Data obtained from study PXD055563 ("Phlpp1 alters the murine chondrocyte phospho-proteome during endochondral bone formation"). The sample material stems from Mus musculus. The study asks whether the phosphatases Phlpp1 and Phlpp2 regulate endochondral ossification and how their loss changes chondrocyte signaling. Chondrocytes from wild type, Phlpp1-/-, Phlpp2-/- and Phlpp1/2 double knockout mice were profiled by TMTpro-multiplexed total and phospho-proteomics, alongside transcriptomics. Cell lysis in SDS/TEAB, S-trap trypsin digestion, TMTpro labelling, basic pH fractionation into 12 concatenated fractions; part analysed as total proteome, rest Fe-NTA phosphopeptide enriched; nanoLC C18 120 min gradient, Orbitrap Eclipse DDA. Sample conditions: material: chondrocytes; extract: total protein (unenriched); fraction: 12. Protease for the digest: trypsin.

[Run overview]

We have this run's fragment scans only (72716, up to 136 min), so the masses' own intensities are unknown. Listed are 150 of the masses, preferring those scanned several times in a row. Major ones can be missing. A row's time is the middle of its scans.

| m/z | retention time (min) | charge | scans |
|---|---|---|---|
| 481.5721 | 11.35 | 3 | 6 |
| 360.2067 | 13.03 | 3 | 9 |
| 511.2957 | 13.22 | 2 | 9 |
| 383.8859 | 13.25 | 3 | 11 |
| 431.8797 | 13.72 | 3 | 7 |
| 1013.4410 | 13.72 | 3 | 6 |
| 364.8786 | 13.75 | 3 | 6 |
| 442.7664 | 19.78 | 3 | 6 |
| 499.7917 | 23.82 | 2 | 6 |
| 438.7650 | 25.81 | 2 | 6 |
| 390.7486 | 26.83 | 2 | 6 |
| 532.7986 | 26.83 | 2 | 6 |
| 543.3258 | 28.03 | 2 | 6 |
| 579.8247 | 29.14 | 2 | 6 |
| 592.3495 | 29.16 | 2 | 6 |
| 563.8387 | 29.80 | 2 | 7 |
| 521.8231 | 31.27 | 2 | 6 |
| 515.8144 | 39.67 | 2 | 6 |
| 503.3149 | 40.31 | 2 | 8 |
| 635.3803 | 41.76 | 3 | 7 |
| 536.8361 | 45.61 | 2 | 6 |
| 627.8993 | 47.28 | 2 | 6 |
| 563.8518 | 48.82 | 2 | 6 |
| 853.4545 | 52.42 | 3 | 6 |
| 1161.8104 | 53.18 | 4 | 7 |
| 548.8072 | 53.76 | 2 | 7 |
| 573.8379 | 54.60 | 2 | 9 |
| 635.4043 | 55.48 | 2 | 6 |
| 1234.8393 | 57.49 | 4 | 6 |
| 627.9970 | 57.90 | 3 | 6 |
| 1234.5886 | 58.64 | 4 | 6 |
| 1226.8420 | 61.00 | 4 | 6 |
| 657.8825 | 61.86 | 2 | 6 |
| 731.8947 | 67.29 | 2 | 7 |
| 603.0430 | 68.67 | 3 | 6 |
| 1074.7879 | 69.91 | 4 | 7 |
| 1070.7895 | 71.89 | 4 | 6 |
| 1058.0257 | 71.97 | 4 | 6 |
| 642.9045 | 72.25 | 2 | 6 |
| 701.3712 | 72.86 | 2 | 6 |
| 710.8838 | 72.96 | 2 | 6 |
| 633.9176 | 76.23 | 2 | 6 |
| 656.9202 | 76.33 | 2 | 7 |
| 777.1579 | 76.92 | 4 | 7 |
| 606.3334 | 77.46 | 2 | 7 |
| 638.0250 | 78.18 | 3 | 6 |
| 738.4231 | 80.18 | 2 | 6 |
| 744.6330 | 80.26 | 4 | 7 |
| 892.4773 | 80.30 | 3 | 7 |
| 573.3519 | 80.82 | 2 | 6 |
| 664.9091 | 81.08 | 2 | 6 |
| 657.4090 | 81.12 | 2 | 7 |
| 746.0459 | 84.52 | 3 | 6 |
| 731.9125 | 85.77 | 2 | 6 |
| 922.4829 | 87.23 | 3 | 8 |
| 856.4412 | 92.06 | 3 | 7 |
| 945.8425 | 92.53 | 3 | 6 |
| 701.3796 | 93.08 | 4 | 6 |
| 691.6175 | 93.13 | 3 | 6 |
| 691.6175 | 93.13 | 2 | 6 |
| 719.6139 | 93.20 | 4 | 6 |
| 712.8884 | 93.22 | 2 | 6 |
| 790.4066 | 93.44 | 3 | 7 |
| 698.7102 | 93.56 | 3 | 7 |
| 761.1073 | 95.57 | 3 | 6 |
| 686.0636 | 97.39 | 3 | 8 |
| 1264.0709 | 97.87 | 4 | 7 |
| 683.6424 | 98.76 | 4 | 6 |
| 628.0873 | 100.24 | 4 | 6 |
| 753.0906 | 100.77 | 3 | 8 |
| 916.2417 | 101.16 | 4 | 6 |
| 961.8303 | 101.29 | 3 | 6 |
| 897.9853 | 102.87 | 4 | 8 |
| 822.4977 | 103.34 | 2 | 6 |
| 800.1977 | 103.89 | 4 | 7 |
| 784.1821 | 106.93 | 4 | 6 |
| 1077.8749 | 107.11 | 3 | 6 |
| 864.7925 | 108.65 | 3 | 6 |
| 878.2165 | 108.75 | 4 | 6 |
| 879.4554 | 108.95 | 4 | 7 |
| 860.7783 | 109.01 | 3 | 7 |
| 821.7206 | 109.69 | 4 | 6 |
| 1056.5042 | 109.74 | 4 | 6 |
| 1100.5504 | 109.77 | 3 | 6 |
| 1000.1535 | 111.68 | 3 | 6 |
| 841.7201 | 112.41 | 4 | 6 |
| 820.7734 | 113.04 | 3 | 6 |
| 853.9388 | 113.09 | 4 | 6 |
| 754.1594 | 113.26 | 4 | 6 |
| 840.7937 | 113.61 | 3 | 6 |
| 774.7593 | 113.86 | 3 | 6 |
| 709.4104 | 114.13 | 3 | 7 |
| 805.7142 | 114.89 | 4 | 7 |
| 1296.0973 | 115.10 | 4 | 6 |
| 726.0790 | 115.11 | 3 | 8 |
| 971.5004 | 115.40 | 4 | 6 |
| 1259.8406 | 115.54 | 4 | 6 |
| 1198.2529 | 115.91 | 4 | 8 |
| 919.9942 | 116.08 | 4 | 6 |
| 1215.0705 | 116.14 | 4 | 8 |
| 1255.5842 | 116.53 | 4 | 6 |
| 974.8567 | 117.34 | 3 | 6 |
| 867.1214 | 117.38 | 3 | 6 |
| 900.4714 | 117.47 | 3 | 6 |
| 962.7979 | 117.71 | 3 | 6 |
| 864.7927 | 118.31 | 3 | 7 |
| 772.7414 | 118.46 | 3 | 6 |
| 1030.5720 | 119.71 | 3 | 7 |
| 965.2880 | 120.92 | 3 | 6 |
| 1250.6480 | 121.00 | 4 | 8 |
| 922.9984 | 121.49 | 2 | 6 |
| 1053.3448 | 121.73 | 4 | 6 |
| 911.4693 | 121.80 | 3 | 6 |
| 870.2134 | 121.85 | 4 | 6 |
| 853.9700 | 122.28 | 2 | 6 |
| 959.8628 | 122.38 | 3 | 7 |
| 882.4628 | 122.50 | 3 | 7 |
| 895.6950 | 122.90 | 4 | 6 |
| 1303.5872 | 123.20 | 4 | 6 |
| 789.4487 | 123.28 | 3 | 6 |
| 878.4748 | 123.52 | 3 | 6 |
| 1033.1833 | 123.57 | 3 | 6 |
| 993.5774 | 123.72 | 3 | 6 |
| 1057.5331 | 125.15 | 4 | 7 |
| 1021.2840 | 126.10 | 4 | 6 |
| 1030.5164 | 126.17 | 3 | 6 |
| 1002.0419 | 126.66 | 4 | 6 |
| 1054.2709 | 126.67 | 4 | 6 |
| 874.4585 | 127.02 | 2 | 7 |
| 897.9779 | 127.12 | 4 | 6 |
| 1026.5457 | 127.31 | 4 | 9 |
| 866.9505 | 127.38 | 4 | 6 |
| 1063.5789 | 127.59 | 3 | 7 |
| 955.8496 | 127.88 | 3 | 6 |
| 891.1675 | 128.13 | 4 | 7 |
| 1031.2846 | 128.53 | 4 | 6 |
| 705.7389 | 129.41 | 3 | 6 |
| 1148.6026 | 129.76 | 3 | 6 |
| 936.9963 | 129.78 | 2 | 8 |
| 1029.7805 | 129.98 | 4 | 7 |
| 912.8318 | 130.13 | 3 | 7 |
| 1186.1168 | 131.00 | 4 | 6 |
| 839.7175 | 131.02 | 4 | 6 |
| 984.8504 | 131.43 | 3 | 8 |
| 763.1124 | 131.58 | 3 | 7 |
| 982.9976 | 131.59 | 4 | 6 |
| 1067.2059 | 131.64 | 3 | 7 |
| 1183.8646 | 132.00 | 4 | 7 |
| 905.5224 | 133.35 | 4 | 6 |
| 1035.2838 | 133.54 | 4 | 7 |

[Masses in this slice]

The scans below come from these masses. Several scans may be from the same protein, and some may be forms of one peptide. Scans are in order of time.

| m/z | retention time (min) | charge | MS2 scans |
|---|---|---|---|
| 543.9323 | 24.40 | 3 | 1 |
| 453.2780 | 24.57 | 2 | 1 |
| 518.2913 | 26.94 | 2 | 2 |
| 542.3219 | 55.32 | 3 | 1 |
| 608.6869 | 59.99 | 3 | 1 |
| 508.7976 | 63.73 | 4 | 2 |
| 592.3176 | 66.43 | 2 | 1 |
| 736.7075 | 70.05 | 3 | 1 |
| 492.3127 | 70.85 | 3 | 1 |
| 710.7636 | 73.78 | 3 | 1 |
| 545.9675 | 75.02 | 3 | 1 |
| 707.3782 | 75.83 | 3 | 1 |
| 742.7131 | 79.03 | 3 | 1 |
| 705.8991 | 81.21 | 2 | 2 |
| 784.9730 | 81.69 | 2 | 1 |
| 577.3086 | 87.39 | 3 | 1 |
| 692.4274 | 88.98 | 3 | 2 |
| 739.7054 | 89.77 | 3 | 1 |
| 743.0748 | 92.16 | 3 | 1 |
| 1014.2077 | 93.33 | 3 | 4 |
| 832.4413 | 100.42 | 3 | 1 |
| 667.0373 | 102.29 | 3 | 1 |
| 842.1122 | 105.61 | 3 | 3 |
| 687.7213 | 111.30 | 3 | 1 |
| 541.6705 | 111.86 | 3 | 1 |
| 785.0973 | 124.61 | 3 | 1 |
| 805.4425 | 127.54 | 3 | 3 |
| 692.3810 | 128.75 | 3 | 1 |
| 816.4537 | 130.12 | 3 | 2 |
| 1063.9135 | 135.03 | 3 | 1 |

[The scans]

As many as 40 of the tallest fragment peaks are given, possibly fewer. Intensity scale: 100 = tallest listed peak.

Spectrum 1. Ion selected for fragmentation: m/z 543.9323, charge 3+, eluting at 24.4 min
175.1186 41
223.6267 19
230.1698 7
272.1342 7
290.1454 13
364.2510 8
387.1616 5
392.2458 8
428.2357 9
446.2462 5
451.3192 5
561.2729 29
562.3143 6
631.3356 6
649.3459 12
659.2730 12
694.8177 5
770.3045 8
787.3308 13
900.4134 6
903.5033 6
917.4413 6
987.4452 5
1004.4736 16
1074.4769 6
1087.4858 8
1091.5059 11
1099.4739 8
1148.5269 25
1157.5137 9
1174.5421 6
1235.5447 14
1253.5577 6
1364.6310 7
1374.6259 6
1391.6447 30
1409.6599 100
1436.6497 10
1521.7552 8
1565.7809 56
Ranked matches:
#1 (+304.21)-SM(+15.99)SSLQDDRDR	high
From: Golgb1 protein (Golgb1, B2RWW2)
Annotated peaks:
  175.1186 y1
  290.1454 y2
  446.2462 y3
  223.6267 y3^2
  561.2729 y4
  917.4413 y7
  1004.4736 y8
  1091.5059 y9
  392.2458 b1
  272.1342 y2-H2O
  428.2357 y3-H2O
  659.2730 y5-NH3
  787.3308 y6-NH3
  900.4134 y7-NH3
  987.4452 y8-NH3
  1074.4769 y9-NH3
  1174.5421 y10-CH4SO
  562.3143 b3-CH4SO
  649.3459 b4-CH4SO
  364.2510 a1
  387.1616 int. DDR

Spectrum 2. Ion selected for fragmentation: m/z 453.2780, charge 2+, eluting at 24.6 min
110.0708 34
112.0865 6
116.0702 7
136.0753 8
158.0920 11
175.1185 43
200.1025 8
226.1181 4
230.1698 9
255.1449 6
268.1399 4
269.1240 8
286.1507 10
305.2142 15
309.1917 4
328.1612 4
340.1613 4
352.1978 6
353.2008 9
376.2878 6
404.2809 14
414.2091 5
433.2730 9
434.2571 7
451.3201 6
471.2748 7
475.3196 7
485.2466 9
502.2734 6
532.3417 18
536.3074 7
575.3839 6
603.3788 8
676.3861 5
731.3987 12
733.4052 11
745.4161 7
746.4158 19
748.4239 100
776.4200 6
Ranked matches: unknown

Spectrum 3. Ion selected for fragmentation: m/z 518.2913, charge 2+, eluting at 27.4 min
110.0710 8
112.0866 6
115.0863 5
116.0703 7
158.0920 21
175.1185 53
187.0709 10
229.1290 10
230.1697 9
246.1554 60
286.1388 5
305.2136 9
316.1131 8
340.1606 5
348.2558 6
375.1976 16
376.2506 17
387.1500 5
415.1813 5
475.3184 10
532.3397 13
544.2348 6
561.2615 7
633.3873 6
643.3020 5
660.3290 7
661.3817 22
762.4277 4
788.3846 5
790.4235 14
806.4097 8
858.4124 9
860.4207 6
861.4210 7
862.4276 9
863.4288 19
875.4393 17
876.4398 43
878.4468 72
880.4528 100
Ranked matches:
#1 (+304.21)-AVGEEAR	high
From: Methionine synthase (Mtr, A6H5Y3)
Annotated peaks:
  175.1185 y1
  246.1554 y2
  375.1976 y3
  561.2615 y5
  660.3290 y6
  376.2506 b1
  475.3184 b2
  532.3397 b3
  661.3817 b4
  790.4235 b5
  158.0920 y1-NH3
  229.1290 y2-NH3
  544.2348 y5-NH3
  643.3020 y6-NH3
  348.2558 a1
  633.3873 a4
  762.4277 a5
  187.0709 int. GE
  286.1388 int. VGE
  316.1131 int. GEE
  387.1500 int. GEEA
  415.1813 int. VGEE
  112.0866 Imm-R-NH3
  305.2136 cleaved tag

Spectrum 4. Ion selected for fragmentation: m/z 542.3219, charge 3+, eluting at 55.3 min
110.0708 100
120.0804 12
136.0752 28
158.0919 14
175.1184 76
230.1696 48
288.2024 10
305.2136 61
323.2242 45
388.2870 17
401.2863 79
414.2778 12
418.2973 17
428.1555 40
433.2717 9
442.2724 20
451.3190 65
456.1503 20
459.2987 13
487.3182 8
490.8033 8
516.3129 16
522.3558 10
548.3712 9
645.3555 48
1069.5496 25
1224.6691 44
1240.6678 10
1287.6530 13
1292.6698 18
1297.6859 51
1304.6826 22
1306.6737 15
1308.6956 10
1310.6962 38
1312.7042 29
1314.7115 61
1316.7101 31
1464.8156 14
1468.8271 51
Ranked matches:
#1 (+304.21)-QK(+304.21)DEDLLR	high
From: Golgb1 protein (Golgb1, B2RWW2)
Annotated peaks:
  175.1184 y1
  288.2024 y2
  401.2863 y3
  516.3129 y4
  645.3555 y5
  433.2717 b1
  490.8033 b3^2
  1224.6691 b5
  158.0919 y1-NH3
  305.2136 cleaved tag

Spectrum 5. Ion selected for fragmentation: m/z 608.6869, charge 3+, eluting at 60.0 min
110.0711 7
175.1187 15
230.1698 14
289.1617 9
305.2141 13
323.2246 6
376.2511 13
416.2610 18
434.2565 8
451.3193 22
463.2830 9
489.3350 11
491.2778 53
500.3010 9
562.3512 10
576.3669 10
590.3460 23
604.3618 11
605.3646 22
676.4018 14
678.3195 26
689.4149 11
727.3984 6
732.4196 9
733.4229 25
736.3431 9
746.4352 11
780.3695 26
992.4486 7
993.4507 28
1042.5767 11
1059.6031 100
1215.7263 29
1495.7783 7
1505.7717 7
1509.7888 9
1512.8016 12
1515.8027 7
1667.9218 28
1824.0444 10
Ranked matches:
#1 (+304.21)-EK(+304.21)ENIADQLR	fairly high
From: Golgb1 protein (Golgb1, B2RWW2)
Annotated peaks:
  175.1187 y1
  416.2610 y3
  434.2565 b1
  1824.0444 precursor
  305.2141 cleaved tag
Further peaks fit a co-eluting peptide: (+304.21)-GEIAGPPDTPYEGGR [z=3] - y3 289.1617, b2 491.2778, b3 604.3618, y6 678.3195, b5 732.4196

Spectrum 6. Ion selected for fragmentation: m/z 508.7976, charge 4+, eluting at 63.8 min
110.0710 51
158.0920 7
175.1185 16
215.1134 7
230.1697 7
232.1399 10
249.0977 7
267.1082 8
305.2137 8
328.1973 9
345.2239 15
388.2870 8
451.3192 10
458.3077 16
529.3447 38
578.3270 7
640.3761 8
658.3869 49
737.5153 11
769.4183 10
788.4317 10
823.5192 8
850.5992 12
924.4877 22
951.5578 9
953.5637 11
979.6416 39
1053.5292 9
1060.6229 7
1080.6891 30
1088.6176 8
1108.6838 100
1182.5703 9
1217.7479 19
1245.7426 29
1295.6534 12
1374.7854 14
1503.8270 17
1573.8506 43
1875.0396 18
Ranked matches:
#1 (+304.21)-K(+304.21)LEEHEEALLGR	high
From: Golgb1 protein (Golgb1, B2RWW2)
Annotated peaks:
  175.1185 y1
  232.1399 y2
  345.2239 y3
  458.3077 y4
  529.3447 y5
  658.3869 y6
  924.4877 y8
  1053.5292 y9
  1182.5703 y10
  1295.6534 y11
  737.5153 b1
  850.5992 b2
  979.6416 b3
  1108.6838 b4
  1245.7426 b5
  1374.7854 b6
  1503.8270 b7
  158.0920 y1-NH3
  215.1134 y2-NH3
  328.1973 y3-NH3
  640.3761 y6-H2O
  769.4183 y7-H2O
  1080.6891 a4
  1217.7479 a5
  249.0977 int. EH-H2O
  267.1082 int. EH
  110.0710 Imm-H
  305.2137 cleaved tag

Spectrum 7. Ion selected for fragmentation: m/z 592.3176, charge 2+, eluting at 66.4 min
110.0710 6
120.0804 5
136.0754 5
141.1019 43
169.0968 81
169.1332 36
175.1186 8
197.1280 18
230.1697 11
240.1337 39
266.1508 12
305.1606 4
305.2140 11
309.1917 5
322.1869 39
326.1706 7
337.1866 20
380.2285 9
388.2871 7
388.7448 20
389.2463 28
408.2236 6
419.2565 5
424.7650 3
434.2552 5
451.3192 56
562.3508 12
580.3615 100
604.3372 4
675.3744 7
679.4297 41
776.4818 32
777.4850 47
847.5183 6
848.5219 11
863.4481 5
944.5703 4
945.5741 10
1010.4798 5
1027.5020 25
Ranked matches: no confident match

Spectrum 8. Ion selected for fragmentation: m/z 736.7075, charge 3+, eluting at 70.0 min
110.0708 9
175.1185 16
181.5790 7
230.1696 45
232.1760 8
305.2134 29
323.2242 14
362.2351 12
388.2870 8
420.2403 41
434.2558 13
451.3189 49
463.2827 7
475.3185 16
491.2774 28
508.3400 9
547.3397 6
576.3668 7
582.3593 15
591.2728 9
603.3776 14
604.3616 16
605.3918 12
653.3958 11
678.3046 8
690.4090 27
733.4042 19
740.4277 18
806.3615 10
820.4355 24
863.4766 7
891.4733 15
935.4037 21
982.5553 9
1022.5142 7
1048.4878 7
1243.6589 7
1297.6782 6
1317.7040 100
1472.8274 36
Ranked matches:
#1 (+304.21)-GIQSPGTSQIEQSPMMGR	high
From: Synaptopodin (Synpo, Q8CC35)
Annotated peaks:
  175.1185 y1
  591.2728 y5
  678.3046 y6
  806.3615 y7
  935.4037 y8
  1048.4878 y9
  362.2351 b1
  475.3185 b2
  603.3776 b3
  690.4090 b4
  305.2134 cleaved tag

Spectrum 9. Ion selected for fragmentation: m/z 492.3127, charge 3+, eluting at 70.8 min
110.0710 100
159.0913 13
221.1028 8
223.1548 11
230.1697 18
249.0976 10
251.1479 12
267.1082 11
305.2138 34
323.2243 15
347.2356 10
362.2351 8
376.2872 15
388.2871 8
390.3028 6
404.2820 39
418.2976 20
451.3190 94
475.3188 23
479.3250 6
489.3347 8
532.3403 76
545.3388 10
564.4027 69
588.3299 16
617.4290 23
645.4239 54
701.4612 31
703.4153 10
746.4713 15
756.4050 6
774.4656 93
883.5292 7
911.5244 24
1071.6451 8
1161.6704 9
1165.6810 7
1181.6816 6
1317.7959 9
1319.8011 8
Ranked matches:
#1 (+304.21)-VAGLEHLK(+304.21)	high
From: Golgb1 protein (Golgb1, B2RWW2)
Annotated peaks:
  451.3190 y1
  564.4027 y2
  701.4612 y3
  1071.6451 y7
  404.2820 b1
  475.3188 b2
  532.3403 b3
  645.4239 b4
  774.4656 b5
  911.5244 b6
  376.2872 a1
  617.4290 a4
  746.4713 a5
  883.5292 a6
  223.1548 int. HL-CO
  249.0976 int. EH-H2O
  251.1479 int. HL
  267.1082 int. EH
  110.0710 Imm-H
  305.2138 cleaved tag

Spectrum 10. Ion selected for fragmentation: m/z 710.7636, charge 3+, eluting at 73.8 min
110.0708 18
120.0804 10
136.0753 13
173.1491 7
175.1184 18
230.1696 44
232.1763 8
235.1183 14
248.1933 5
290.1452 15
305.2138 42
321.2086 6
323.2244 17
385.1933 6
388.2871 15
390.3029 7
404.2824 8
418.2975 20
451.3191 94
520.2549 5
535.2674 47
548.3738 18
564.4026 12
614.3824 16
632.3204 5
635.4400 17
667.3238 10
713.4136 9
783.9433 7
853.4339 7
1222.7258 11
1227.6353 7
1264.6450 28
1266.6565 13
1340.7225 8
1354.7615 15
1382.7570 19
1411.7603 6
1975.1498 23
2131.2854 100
Ranked matches:
#1 (+304.21)-LK(+304.21)EENC(+57.02)IALK(+304.21)	high
From: Golgb1 protein (Golgb1, B2RWW2)
Annotated peaks:
  451.3191 y1
  564.4026 y2
  635.4400 y3
  418.2975 b1
  1222.7258 b5
  1382.7570 b6
  783.9433 b8^2
  390.3029 a1
  1354.7615 a6
  305.2138 cleaved tag

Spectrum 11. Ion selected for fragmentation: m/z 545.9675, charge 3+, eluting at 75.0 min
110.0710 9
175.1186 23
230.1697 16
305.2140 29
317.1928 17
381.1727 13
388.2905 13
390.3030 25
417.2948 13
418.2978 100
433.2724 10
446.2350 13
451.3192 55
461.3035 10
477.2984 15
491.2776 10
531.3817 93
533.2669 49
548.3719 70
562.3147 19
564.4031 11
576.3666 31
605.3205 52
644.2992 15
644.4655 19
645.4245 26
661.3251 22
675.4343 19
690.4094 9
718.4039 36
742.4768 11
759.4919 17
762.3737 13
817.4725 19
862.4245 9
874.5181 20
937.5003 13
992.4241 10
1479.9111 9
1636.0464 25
Ranked matches:
#1 (+304.21)-ILLDDTQSEAAR	high
From: Golgb1 protein (Golgb1, B2RWW2)
Annotated peaks:
  175.1186 y1
  317.1928 y3
  446.2350 y4
  533.2669 y5
  661.3251 y6
  762.3737 y7
  992.4241 y9
  418.2978 b1
  531.3817 b2
  644.4655 b3
  759.4919 b4
  874.5181 b5
  644.2992 y6-NH3
  390.3030 a1
  305.2140 cleaved tag

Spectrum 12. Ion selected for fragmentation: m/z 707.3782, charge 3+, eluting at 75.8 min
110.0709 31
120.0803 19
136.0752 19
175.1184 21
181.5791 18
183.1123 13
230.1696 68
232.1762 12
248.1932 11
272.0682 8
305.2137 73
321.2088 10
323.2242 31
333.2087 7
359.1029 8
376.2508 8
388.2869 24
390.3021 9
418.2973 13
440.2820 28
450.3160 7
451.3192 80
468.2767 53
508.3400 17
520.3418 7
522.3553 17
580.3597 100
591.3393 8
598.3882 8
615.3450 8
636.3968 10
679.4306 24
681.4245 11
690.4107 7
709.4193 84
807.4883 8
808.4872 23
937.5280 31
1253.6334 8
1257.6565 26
Ranked matches:
#1 (+304.21)-YLQVEC(+57.02)DTQVEK(+304.21)	high
From: Conserved oligomeric Golgi complex subunit 4 (Cog4, Q8R1U1)
Annotated peaks:
  451.3192 y1
  580.3597 y2
  679.4306 y3
  807.4883 y4
  468.2767 b1
  709.4193 b3
  808.4872 b4
  937.5280 b5
  440.2820 a1
  681.4245 a3
  136.0752 Imm-Y
  305.2137 cleaved tag

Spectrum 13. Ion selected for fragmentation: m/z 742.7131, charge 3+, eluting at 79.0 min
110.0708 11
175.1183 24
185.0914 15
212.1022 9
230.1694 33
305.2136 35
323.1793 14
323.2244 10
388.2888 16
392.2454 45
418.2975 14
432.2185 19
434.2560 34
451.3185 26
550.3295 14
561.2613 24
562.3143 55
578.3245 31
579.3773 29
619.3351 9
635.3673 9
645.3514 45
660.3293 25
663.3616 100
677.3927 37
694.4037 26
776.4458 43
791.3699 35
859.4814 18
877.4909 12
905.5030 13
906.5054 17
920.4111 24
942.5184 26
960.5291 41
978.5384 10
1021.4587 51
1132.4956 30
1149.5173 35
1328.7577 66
Ranked matches:
#1 (+304.21)-EQTLTTVQTEMVEQER	high
From: Golgb1 protein (Golgb1, B2RWW2)
Annotated peaks:
  175.1183 y1
  432.2185 y3
  561.2613 y4
  660.3293 y5
  791.3699 y6
  920.4111 y7
  1021.4587 y8
  1149.5173 y9
  434.2560 b1
  562.3143 b2
  663.3616 b3
  776.4458 b4
  877.4909 b5
  978.5384 b6
  1132.4956 y9-NH3
  645.3514 b3-H2O
  859.4814 b5-H2O
  960.5291 b6-H2O
  635.3673 a3
  305.2136 cleaved tag

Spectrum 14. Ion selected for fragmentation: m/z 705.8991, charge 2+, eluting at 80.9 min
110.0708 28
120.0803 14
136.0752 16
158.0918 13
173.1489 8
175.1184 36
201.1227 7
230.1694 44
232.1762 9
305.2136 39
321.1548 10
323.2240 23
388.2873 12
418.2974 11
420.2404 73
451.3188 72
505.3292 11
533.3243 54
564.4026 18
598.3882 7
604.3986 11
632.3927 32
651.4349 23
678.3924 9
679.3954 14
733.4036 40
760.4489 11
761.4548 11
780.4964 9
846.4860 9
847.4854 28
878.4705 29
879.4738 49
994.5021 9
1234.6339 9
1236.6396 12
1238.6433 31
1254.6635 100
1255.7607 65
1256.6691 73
Ranked matches:
#1 (+304.21)-LDAELVQYR	high
From: Golgb1 protein (Golgb1, B2RWW2)
Annotated peaks:
  175.1184 y1
  678.3924 y5
  878.4705 y7
  418.2974 b1
  533.3243 b2
  733.4036 b4
  846.4860 b5
  158.0918 y1-NH3
  321.1548 y2-NH3
  505.3292 a2
  136.0752 Imm-Y
  305.2136 cleaved tag

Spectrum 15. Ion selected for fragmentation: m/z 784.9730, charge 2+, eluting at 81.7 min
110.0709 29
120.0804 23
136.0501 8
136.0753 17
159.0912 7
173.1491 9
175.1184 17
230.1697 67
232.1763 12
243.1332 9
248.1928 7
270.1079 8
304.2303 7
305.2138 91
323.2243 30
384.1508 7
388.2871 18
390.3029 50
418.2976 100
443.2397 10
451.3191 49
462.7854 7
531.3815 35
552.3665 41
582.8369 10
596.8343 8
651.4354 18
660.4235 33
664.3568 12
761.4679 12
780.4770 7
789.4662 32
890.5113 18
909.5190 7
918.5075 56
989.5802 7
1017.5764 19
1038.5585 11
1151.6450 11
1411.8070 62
Ranked matches:
#1 (+304.21)-LLEEEVTK(+304.21)	high
From: Golgb1 protein (Golgb1, B2RWW2)
Annotated peaks:
  451.3191 y1
  552.3665 y2
  651.4354 y3
  780.4770 y4
  909.5190 y5
  1038.5585 y6
  1151.6450 y7
  418.2976 b1
  531.3815 b2
  660.4235 b3
  789.4662 b4
  918.5075 b5
  1017.5764 b6
  390.3029 a1
  761.4679 a4
  890.5113 a5
  989.5802 a6
  243.1332 int. LE
  305.2138 cleaved tag

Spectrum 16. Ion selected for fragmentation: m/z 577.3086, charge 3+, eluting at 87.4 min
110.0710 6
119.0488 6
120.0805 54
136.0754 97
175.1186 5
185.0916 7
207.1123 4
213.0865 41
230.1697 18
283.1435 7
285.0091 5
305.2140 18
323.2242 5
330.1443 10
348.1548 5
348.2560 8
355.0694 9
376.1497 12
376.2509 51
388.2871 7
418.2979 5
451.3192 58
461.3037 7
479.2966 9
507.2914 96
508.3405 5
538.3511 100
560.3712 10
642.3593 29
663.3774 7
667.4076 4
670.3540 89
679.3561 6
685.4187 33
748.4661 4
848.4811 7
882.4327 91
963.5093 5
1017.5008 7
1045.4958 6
Ranked matches:
#1 (+304.21)-AMYPDYFSK(+304.21)	high
From: NADH dehydrogenase [ubiquinone] 1 beta subcomplex subunit 9 (Ndufb9, Q9CQJ8)
Annotated peaks:
  451.3192 y1
  538.3511 y2
  685.4187 y3
  848.4811 y4
  963.5093 y5
  376.2509 b1
  507.2914 b2
  670.3540 b3
  882.4327 b5
  1045.4958 b6
  667.4076 y3-H2O
  348.2560 a1
  479.2966 a2
  642.3593 a3
  1017.5008 a6
  185.0916 int. PD-CO
  213.0865 int. PD
  376.1497 int. YPD
  120.0805 Imm-F
  136.0754 Imm-Y
  305.2140 cleaved tag

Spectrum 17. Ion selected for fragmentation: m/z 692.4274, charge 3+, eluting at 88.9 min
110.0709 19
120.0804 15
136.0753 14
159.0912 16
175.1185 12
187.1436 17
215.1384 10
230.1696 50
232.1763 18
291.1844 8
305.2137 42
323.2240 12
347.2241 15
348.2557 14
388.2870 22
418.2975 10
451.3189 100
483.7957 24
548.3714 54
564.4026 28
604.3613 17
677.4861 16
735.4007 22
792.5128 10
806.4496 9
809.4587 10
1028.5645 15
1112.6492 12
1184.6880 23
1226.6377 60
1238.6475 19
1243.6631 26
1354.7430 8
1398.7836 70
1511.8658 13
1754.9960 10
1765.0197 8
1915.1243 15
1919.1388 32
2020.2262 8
Ranked matches:
#1 (+304.21)-NK(+304.21)DFAVDIIK(+304.21)	high
From: Inorganic pyrophosphatase (Ppa1, Q9D819)
Annotated peaks:
  451.3189 y1
  564.4026 y2
  677.4861 y3
  792.5128 y4
  483.7957 b3^2
  1184.6880 b5
  1398.7836 b7
  1511.8658 b8
  120.0804 Imm-F
  305.2137 cleaved tag

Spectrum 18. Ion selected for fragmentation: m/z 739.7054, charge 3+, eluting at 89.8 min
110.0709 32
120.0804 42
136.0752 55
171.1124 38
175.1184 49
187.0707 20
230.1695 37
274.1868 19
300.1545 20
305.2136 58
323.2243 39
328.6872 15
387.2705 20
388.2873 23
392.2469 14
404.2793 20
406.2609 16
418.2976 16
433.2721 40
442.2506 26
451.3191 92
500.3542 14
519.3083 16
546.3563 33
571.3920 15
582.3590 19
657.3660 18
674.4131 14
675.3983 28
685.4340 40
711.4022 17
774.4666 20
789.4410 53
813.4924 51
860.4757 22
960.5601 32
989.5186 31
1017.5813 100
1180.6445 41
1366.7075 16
Ranked matches:
#1 (+304.21)-QLQDAEQEMEEMK(+304.21)	high
From: Golgb1 protein (Golgb1, B2RWW2)
Annotated peaks:
  451.3191 y1
  582.3590 y2
  711.4022 y3
  433.2721 b1
  546.3563 b2
  674.4131 b3
  789.4410 b4
  860.4757 b5
  989.5186 b6
  305.2136 cleaved tag

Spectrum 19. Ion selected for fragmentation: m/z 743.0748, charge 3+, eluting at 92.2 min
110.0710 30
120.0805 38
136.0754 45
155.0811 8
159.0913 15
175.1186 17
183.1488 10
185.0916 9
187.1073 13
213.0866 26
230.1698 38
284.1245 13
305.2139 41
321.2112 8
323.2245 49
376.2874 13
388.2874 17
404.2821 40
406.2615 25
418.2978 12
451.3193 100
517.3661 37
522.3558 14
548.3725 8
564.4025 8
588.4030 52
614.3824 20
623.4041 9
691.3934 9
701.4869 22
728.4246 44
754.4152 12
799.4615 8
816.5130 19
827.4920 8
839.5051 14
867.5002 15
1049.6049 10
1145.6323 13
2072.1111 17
Ranked matches:
#1 (+304.21)-VIAIN(+0.98)VDDPDAANYK(+304.21)	high
From: Inorganic pyrophosphatase (Ppa1, Q9D819)
Annotated peaks:
  451.3193 y1
  614.3824 y2
  728.4246 y3
  799.4615 y4
  404.2821 b1
  517.3661 b2
  588.4030 b3
  701.4869 b4
  816.5130 b5
  1145.6323 b8
  376.2874 a1
  185.0916 int. DP-CO
  213.0866 int. DP
  284.1245 int. PDA
  136.0754 Imm-Y
  305.2139 cleaved tag

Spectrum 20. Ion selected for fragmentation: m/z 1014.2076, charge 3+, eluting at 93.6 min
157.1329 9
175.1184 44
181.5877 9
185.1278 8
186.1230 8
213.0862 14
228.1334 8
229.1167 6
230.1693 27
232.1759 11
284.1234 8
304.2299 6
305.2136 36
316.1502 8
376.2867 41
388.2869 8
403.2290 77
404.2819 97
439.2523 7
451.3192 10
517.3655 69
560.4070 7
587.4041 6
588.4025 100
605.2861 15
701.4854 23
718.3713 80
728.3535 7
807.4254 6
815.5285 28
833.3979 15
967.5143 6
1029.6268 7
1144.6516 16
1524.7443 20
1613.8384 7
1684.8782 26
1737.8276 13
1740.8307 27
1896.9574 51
Relative to scan 19, this peptide measures about 813.40 Da heavier. Shared peaks include that scan's b1, b2, b3 and b4.
Ranked matches:
#1 (+304.21)-VIAINVDDPDAANYK(+304.21)DISDVER	high
From: Inorganic pyrophosphatase (Ppa1, Q9D819)
Annotated peaks:
  175.1184 y1
  403.2290 y3
  605.2861 y5
  718.3713 y6
  833.3979 y7
  1613.8384 y11
  807.4254 y11^2
  1684.8782 y12
  1896.9574 y14
  404.2819 b1
  517.3655 b2
  588.4025 b3
  701.4854 b4
  815.5285 b5
  1029.6268 b7
  1144.6516 b8
  376.2867 a1
  560.4070 a3
  157.1329 int. IA-CO
  185.1278 int. IA
  213.0862 int. DP
  228.1334 int. IN
  229.1167 int. DI
  284.1234 int. PDA
  316.1502 int. DIS
  305.2136 cleaved tag

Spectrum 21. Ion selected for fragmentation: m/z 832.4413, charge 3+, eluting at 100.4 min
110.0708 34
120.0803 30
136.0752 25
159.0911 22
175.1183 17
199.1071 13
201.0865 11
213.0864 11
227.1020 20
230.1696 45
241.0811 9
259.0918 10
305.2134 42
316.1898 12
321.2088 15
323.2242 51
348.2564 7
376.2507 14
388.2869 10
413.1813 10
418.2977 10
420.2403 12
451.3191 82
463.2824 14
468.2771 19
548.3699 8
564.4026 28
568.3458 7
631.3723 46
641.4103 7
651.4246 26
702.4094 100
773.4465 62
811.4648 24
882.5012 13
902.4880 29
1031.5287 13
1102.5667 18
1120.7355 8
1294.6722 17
Ranked matches:
#1 (+304.21)-ASPAAAEEAVPEWASC(+57.02)LK(+304.21)	high
From: Synaptopodin (Synpo, Q8CC35)
Annotated peaks:
  451.3191 y1
  564.4026 y2
  811.4648 y4
  882.5012 y5
  1294.6722 y8
  376.2507 b1
  463.2824 b2
  631.3723 b4
  702.4094 b5
  773.4465 b6
  902.4880 b7
  1031.5287 b8
  1102.5667 b9
  348.2564 a1
  199.1071 int. PE-CO
  201.0865 int. AE
  227.1020 int. PE
  241.0811 int. EE-H2O
  259.0918 int. EE
  413.1813 int. PEW
  159.0911 Imm-W
  305.2134 cleaved tag

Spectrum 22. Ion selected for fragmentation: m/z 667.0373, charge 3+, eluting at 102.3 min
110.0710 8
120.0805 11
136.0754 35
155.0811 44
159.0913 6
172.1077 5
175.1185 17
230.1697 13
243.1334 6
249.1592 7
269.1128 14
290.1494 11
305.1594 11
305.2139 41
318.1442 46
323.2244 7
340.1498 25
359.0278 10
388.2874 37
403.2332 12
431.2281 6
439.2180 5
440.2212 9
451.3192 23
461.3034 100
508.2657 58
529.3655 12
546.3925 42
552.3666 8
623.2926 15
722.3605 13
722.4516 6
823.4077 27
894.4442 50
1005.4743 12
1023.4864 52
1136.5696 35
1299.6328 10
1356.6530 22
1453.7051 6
Ranked matches:
#1 LK(+304.21)PGYLEATVDWFR	high
From: Inorganic pyrophosphatase (Ppa1, Q9D819)
Annotated peaks:
  175.1185 y1
  508.2657 y3
  623.2926 y4
  722.3605 y5
  823.4077 y6
  894.4442 y7
  1023.4864 y8
  1136.5696 y9
  1299.6328 y10
  1356.6530 y11
  1453.7051 y12
  546.3925 b2
  305.1594 y2-NH3
  1005.4743 y8-H2O
  529.3655 b2-NH3
  155.0811 int. PG
  243.1334 int. LE
  318.1442 int. PGY
  431.2281 int. PGYL
  120.0805 Imm-F
  136.0754 Imm-Y
  159.0913 Imm-W
  305.2139 cleaved tag

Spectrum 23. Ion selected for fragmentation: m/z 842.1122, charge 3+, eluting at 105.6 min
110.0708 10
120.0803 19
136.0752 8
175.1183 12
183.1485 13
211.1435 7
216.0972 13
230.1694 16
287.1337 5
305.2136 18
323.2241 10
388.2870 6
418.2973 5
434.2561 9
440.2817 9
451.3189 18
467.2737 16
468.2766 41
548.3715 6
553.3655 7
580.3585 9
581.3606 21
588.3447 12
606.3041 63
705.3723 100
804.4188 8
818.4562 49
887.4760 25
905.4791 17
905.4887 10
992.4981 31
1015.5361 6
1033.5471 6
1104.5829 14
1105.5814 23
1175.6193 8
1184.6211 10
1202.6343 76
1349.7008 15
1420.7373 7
Ranked matches:
#1 (+304.21)-EGDVLSQAAFPLSTSENVLSR	high
From: Golgb1 protein (Golgb1, B2RWW2)
Annotated peaks:
  175.1183 y1
  588.3447 y5
  804.4188 y7
  992.4981 y9
  1105.5814 y10
  1202.6343 y11
  1349.7008 y12
  1420.7373 y13
  434.2561 b1
  606.3041 b3
  705.3723 b4
  818.4562 b5
  905.4887 b6
  1033.5471 b7
  1104.5829 b8
  1175.6193 b9
  1184.6211 y11-H2O
  887.4760 b6-H2O
  1015.5361 b7-H2O
  183.1485 int. PL-CO
  211.1435 int. PL
  216.0972 int. SQ
  287.1337 int. SQA
  120.0803 Imm-F
  305.2136 cleaved tag

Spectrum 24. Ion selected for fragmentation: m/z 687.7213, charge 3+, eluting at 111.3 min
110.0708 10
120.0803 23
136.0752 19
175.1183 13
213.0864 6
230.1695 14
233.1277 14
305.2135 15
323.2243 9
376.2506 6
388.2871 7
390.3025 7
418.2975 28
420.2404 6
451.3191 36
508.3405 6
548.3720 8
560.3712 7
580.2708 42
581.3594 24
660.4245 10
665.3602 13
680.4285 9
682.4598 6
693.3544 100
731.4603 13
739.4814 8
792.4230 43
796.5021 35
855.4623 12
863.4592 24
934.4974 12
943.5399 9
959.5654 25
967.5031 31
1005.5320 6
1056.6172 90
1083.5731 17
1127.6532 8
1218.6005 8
Ranked matches:
#1 (+304.21)-DC(+57.02)LVAAAPYGGPIALLR	high
From: Vacuolar protein sorting-associated protein 16 homolog (Vps16, Q920Q4)
Annotated peaks:
  175.1183 y1
  682.4598 y6
  739.4814 y7
  796.5021 y8
  959.5654 y9
  1056.6172 y10
  1127.6532 y11
  420.2404 b1
  580.2708 b2
  693.3544 b3
  792.4230 b4
  863.4592 b5
  934.4974 b6
  1005.5320 b7
  665.3602 a3
  136.0752 Imm-Y
  305.2135 cleaved tag

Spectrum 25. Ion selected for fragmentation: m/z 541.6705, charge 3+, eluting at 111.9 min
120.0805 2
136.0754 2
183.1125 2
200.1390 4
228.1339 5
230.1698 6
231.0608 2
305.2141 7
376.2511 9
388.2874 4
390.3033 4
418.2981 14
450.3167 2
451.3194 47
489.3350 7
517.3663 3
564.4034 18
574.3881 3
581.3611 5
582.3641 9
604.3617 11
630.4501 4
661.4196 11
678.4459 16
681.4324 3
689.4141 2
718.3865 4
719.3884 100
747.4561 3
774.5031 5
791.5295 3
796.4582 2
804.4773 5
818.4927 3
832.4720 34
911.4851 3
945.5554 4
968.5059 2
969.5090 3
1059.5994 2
Ranked matches:
#1 (+304.21)-ALDDILNLK(+304.21)	high
From: Inhibitor of nuclear factor kappa-B kinase subunit beta (Ikbkb, O88351)
Annotated peaks:
  451.3194 y1
  564.4034 y2
  678.4459 y3
  791.5295 y4
  376.2511 b1
  489.3350 b2
  604.3617 b3
  719.3884 b4
  832.4720 b5
  945.5554 b6
  1059.5994 b7
  661.4196 y3-NH3
  774.5031 y4-NH3
  804.4773 a5
  200.1390 int. LN-CO
  228.1339 int. LN
  231.0608 int. DD
  305.2141 cleaved tag

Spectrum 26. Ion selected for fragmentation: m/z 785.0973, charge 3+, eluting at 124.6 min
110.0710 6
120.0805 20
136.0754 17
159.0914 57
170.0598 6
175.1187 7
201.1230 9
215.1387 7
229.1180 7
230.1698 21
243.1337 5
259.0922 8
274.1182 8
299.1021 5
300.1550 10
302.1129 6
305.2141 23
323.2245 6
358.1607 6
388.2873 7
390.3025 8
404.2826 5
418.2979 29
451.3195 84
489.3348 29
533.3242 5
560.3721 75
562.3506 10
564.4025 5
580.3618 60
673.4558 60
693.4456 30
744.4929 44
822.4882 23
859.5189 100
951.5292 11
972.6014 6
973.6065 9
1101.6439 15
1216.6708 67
Ranked matches:
#1 (+304.21)-LAALADLEDWEELEK(+304.21)	high
From: Vacuolar protein sorting-associated protein 16 homolog (Vps16, Q920Q4)
Annotated peaks:
  451.3195 y1
  580.3618 y2
  693.4456 y3
  822.4882 y4
  951.5292 y5
  418.2979 b1
  489.3348 b2
  560.3721 b3
  673.4558 b4
  744.4929 b5
  859.5189 b6
  972.6014 b7
  1101.6439 b8
  1216.6708 b9
  562.3506 y2-H2O
  390.3025 a1
  201.1230 int. DL-CO
  215.1387 int. LE-CO
  229.1180 int. DL
  243.1337 int. LE
  259.0922 int. EE
  274.1182 int. DW-CO
  300.1550 int. LAD
  302.1129 int. DW
  358.1607 int. DLE
  159.0914 Imm-W
  305.2141 cleaved tag

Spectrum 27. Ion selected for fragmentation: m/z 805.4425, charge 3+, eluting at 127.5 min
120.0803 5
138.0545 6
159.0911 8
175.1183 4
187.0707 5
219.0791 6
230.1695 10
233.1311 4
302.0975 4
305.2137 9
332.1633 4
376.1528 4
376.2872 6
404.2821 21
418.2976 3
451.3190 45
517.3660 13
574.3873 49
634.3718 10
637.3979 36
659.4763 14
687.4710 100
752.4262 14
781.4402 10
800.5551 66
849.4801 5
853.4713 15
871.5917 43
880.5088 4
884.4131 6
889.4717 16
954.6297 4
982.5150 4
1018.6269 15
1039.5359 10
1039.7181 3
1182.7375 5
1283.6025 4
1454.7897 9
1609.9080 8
Ranked matches:
#1 (+304.21)-VLGILAM(+15.99)IDEGETDWK(+304.21)	high
From: Inorganic pyrophosphatase (Ppa1, Q9D819)
Annotated peaks:
  451.3190 y1
  637.3979 y2
  752.4262 y3
  853.4713 y4
  982.5150 y5
  1039.5359 y6
  1283.6025 y8
  404.2821 b1
  517.3660 b2
  574.3873 b3
  687.4710 b4
  800.5551 b5
  871.5917 b6
  1018.6269 b7
  954.6297 b7-CH4SO
  1182.7375 b9-CH4SO
  376.2872 a1
  659.4763 a4
  187.0707 int. EG
  219.0791 int. AM(+15.99)
  302.0975 int. DEG
  332.1633 int. LAM(+15.99)
  376.1528 int. M(+15.99)ID
  159.0911 Imm-W
  305.2137 cleaved tag

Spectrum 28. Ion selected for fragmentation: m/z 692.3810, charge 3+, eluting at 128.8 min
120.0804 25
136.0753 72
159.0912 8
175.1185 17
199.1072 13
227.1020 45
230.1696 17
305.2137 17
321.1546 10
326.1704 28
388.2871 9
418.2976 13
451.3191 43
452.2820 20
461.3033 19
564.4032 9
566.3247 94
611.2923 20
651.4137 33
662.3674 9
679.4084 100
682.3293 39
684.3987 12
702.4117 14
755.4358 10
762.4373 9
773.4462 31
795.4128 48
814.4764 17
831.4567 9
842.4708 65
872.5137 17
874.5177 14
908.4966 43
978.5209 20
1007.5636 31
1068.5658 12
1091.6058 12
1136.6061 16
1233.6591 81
Ranked matches:
#1 (+304.21)-FNLYPEVILASWYR	high
From: Protein C-mannosyl-transferase DPY19L1 (Dpy19l1, A6X919)
Annotated peaks:
  175.1185 y1
  611.2923 y4
  682.3293 y5
  795.4128 y6
  908.4966 y7
  1007.5636 y8
  1136.6061 y9
  1233.6591 y10
  452.2820 b1
  566.3247 b2
  679.4084 b3
  842.4708 b4
  1068.5658 b6
  321.1546 y2-NH3
  651.4137 a3
  814.4764 a4
  199.1072 int. PE-CO
  227.1020 int. PE
  326.1704 int. PEV
  120.0804 Imm-F
  136.0753 Imm-Y
  159.0912 Imm-W
  305.2137 cleaved tag
Further peaks fit a co-eluting peptide: (+304.21)-GVPGSAVLLFEVELVSR [z=3] - b2 461.3033, b5 702.4117, b6 773.4462, y7 831.4567, b7 872.5137, y8 978.5209, y9 1091.6058

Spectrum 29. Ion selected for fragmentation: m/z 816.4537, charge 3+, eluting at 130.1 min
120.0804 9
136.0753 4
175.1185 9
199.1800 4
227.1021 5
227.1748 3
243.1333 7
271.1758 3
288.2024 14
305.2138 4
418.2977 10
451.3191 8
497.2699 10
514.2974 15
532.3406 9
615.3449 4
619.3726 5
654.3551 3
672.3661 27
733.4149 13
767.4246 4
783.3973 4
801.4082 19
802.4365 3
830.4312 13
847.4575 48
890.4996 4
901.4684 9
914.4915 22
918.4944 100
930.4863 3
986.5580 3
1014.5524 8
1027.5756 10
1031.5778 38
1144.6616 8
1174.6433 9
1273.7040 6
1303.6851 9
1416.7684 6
Ranked matches:
#1 (+304.21)-LNSNNALIEFLLEGTPEIR	high
From: Conserved oligomeric Golgi complex subunit 3 (Cog3, Q8CI04)
Annotated peaks:
  175.1185 y1
  288.2024 y2
  514.2974 y4
  615.3449 y5
  672.3661 y6
  801.4082 y7
  914.4915 y8
  1027.5756 y9
  1174.6433 y10
  1303.6851 y11
  1416.7684 y12
  418.2977 b1
  532.3406 b2
  619.3726 b3
  733.4149 b4
  847.4575 b5
  918.4944 b6
  1031.5778 b7
  1144.6616 b8
  1273.7040 b9
  271.1758 y2-NH3
  497.2699 y4-NH3
  654.3551 y6-H2O
  783.3973 y7-H2O
  830.4312 b5-NH3
  901.4684 b6-NH3
  1014.5524 b7-NH3
  890.4996 a6
  199.1800 int. LI-CO
  227.1021 int. PE
  227.1748 int. LI
  243.1333 int. IE
  120.0804 Imm-F
  305.2138 cleaved tag

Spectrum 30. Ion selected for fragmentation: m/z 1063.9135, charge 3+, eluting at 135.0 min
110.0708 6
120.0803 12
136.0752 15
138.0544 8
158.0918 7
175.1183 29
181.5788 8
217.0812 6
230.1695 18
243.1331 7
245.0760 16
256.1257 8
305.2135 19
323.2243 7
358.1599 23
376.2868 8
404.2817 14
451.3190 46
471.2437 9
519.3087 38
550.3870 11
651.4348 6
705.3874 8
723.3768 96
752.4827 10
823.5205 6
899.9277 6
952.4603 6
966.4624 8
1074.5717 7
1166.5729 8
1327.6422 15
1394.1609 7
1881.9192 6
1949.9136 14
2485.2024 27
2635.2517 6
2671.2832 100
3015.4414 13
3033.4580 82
Ranked matches: no confident match

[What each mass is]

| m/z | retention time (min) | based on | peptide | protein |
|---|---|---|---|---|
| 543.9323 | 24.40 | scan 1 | (+304.21)-SM(+15.99)SSLQDDRDR | Golgb1 |
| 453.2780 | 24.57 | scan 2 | unknown | - |
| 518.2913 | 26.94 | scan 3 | (+304.21)-AVGEEAR | Mtr |
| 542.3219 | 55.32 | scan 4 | (+304.21)-QK(+304.21)DEDLLR | Golgb1 |
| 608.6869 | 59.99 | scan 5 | (+304.21)-EK(+304.21)ENIADQLR | Golgb1 |
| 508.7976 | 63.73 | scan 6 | (+304.21)-K(+304.21)LEEHEEALLGR | Golgb1 |
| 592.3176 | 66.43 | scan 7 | unknown | - |
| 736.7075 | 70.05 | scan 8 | (+304.21)-GIQSPGTSQIEQSPMMGR | Synpo |
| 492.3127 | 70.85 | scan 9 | (+304.21)-VAGLEHLK(+304.21) | Golgb1 |
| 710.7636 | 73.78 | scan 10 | (+304.21)-LK(+304.21)EENC(+57.02)IALK(+304.21) | Golgb1 |
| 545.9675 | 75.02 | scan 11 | (+304.21)-ILLDDTQSEAAR | Golgb1 |
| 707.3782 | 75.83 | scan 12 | (+304.21)-YLQVEC(+57.02)DTQVEK(+304.21) | Cog4 |
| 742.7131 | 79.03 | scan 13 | (+304.21)-EQTLTTVQTEMVEQER | Golgb1 |
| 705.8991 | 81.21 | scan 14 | (+304.21)-LDAELVQYR | Golgb1 |
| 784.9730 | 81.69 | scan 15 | (+304.21)-LLEEEVTK(+304.21) | Golgb1 |
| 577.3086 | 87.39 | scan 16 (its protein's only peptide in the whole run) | (+304.21)-AMYPDYFSK(+304.21) | Ndufb9 (rests on one peptide) |
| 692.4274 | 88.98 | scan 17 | (+304.21)-NK(+304.21)DFAVDIIK(+304.21) | Ppa1 |
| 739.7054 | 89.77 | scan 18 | (+304.21)-QLQDAEQEMEEMK(+304.21) | Golgb1 |
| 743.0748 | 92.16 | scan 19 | (+304.21)-VIAIN(+0.98)VDDPDAANYK(+304.21) | Ppa1 |
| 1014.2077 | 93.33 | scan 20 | (+304.21)-VIAINVDDPDAANYK(+304.21)DISDVER | Ppa1 |
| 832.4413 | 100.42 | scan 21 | (+304.21)-ASPAAAEEAVPEWASC(+57.02)LK(+304.21) | Synpo |
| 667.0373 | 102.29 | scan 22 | LK(+304.21)PGYLEATVDWFR | Ppa1 |
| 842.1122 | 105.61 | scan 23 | (+304.21)-EGDVLSQAAFPLSTSENVLSR | Golgb1 |
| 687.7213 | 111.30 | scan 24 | (+304.21)-DC(+57.02)LVAAAPYGGPIALLR | Vps16 |
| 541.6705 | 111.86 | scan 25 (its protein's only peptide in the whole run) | (+304.21)-ALDDILNLK(+304.21) | Ikbkb (rests on one peptide) |
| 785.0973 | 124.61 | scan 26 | (+304.21)-LAALADLEDWEELEK(+304.21) | Vps16 |
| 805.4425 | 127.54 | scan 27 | (+304.21)-VLGILAM(+15.99)IDEGETDWK(+304.21) | Ppa1 |
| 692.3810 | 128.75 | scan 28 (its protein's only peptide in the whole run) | (+304.21)-FNLYPEVILASWYR | Dpy19l1 (rests on one peptide) |
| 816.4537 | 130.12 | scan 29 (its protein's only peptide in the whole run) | (+304.21)-LNSNNALIEFLLEGTPEIR | Cog3 (rests on one peptide) |
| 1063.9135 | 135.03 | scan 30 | unknown | - |

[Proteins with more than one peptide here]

- Scans 1, 4, 5, 6, 9, 10, 11, 13, 14, 15, 18 and 23: 12 peptides of Golgb1 protein (Golgb1, B2RWW2). These scans cover residues 268-279, 1219-1228, 1370-1377, 1408-1423, 1652-1664, 1874-1881, 2070-2081, 2106-2113, 2181-2191, 2216-2225, 2517-2525 and 2761-2781 of its 3238 residues.
- Scans 8 and 21: 2 peptides of Synaptopodin (Synpo, Q8CC35). These scans cover residues 476-493 and 671-688 of its 929 residues.
- Scans 17, 19, 20, 22 and 27: 5 peptides of Inorganic pyrophosphatase (Ppa1, Q9D819). These scans cover residues 140-191 and 212-221 of its 289 residues.
- Scans 24 and 26: 2 peptides of Vacuolar protein sorting-associated protein 16 homolog (Vps16, Q920Q4). These scans cover residues 35-51 and 731-745 of its 839 residues.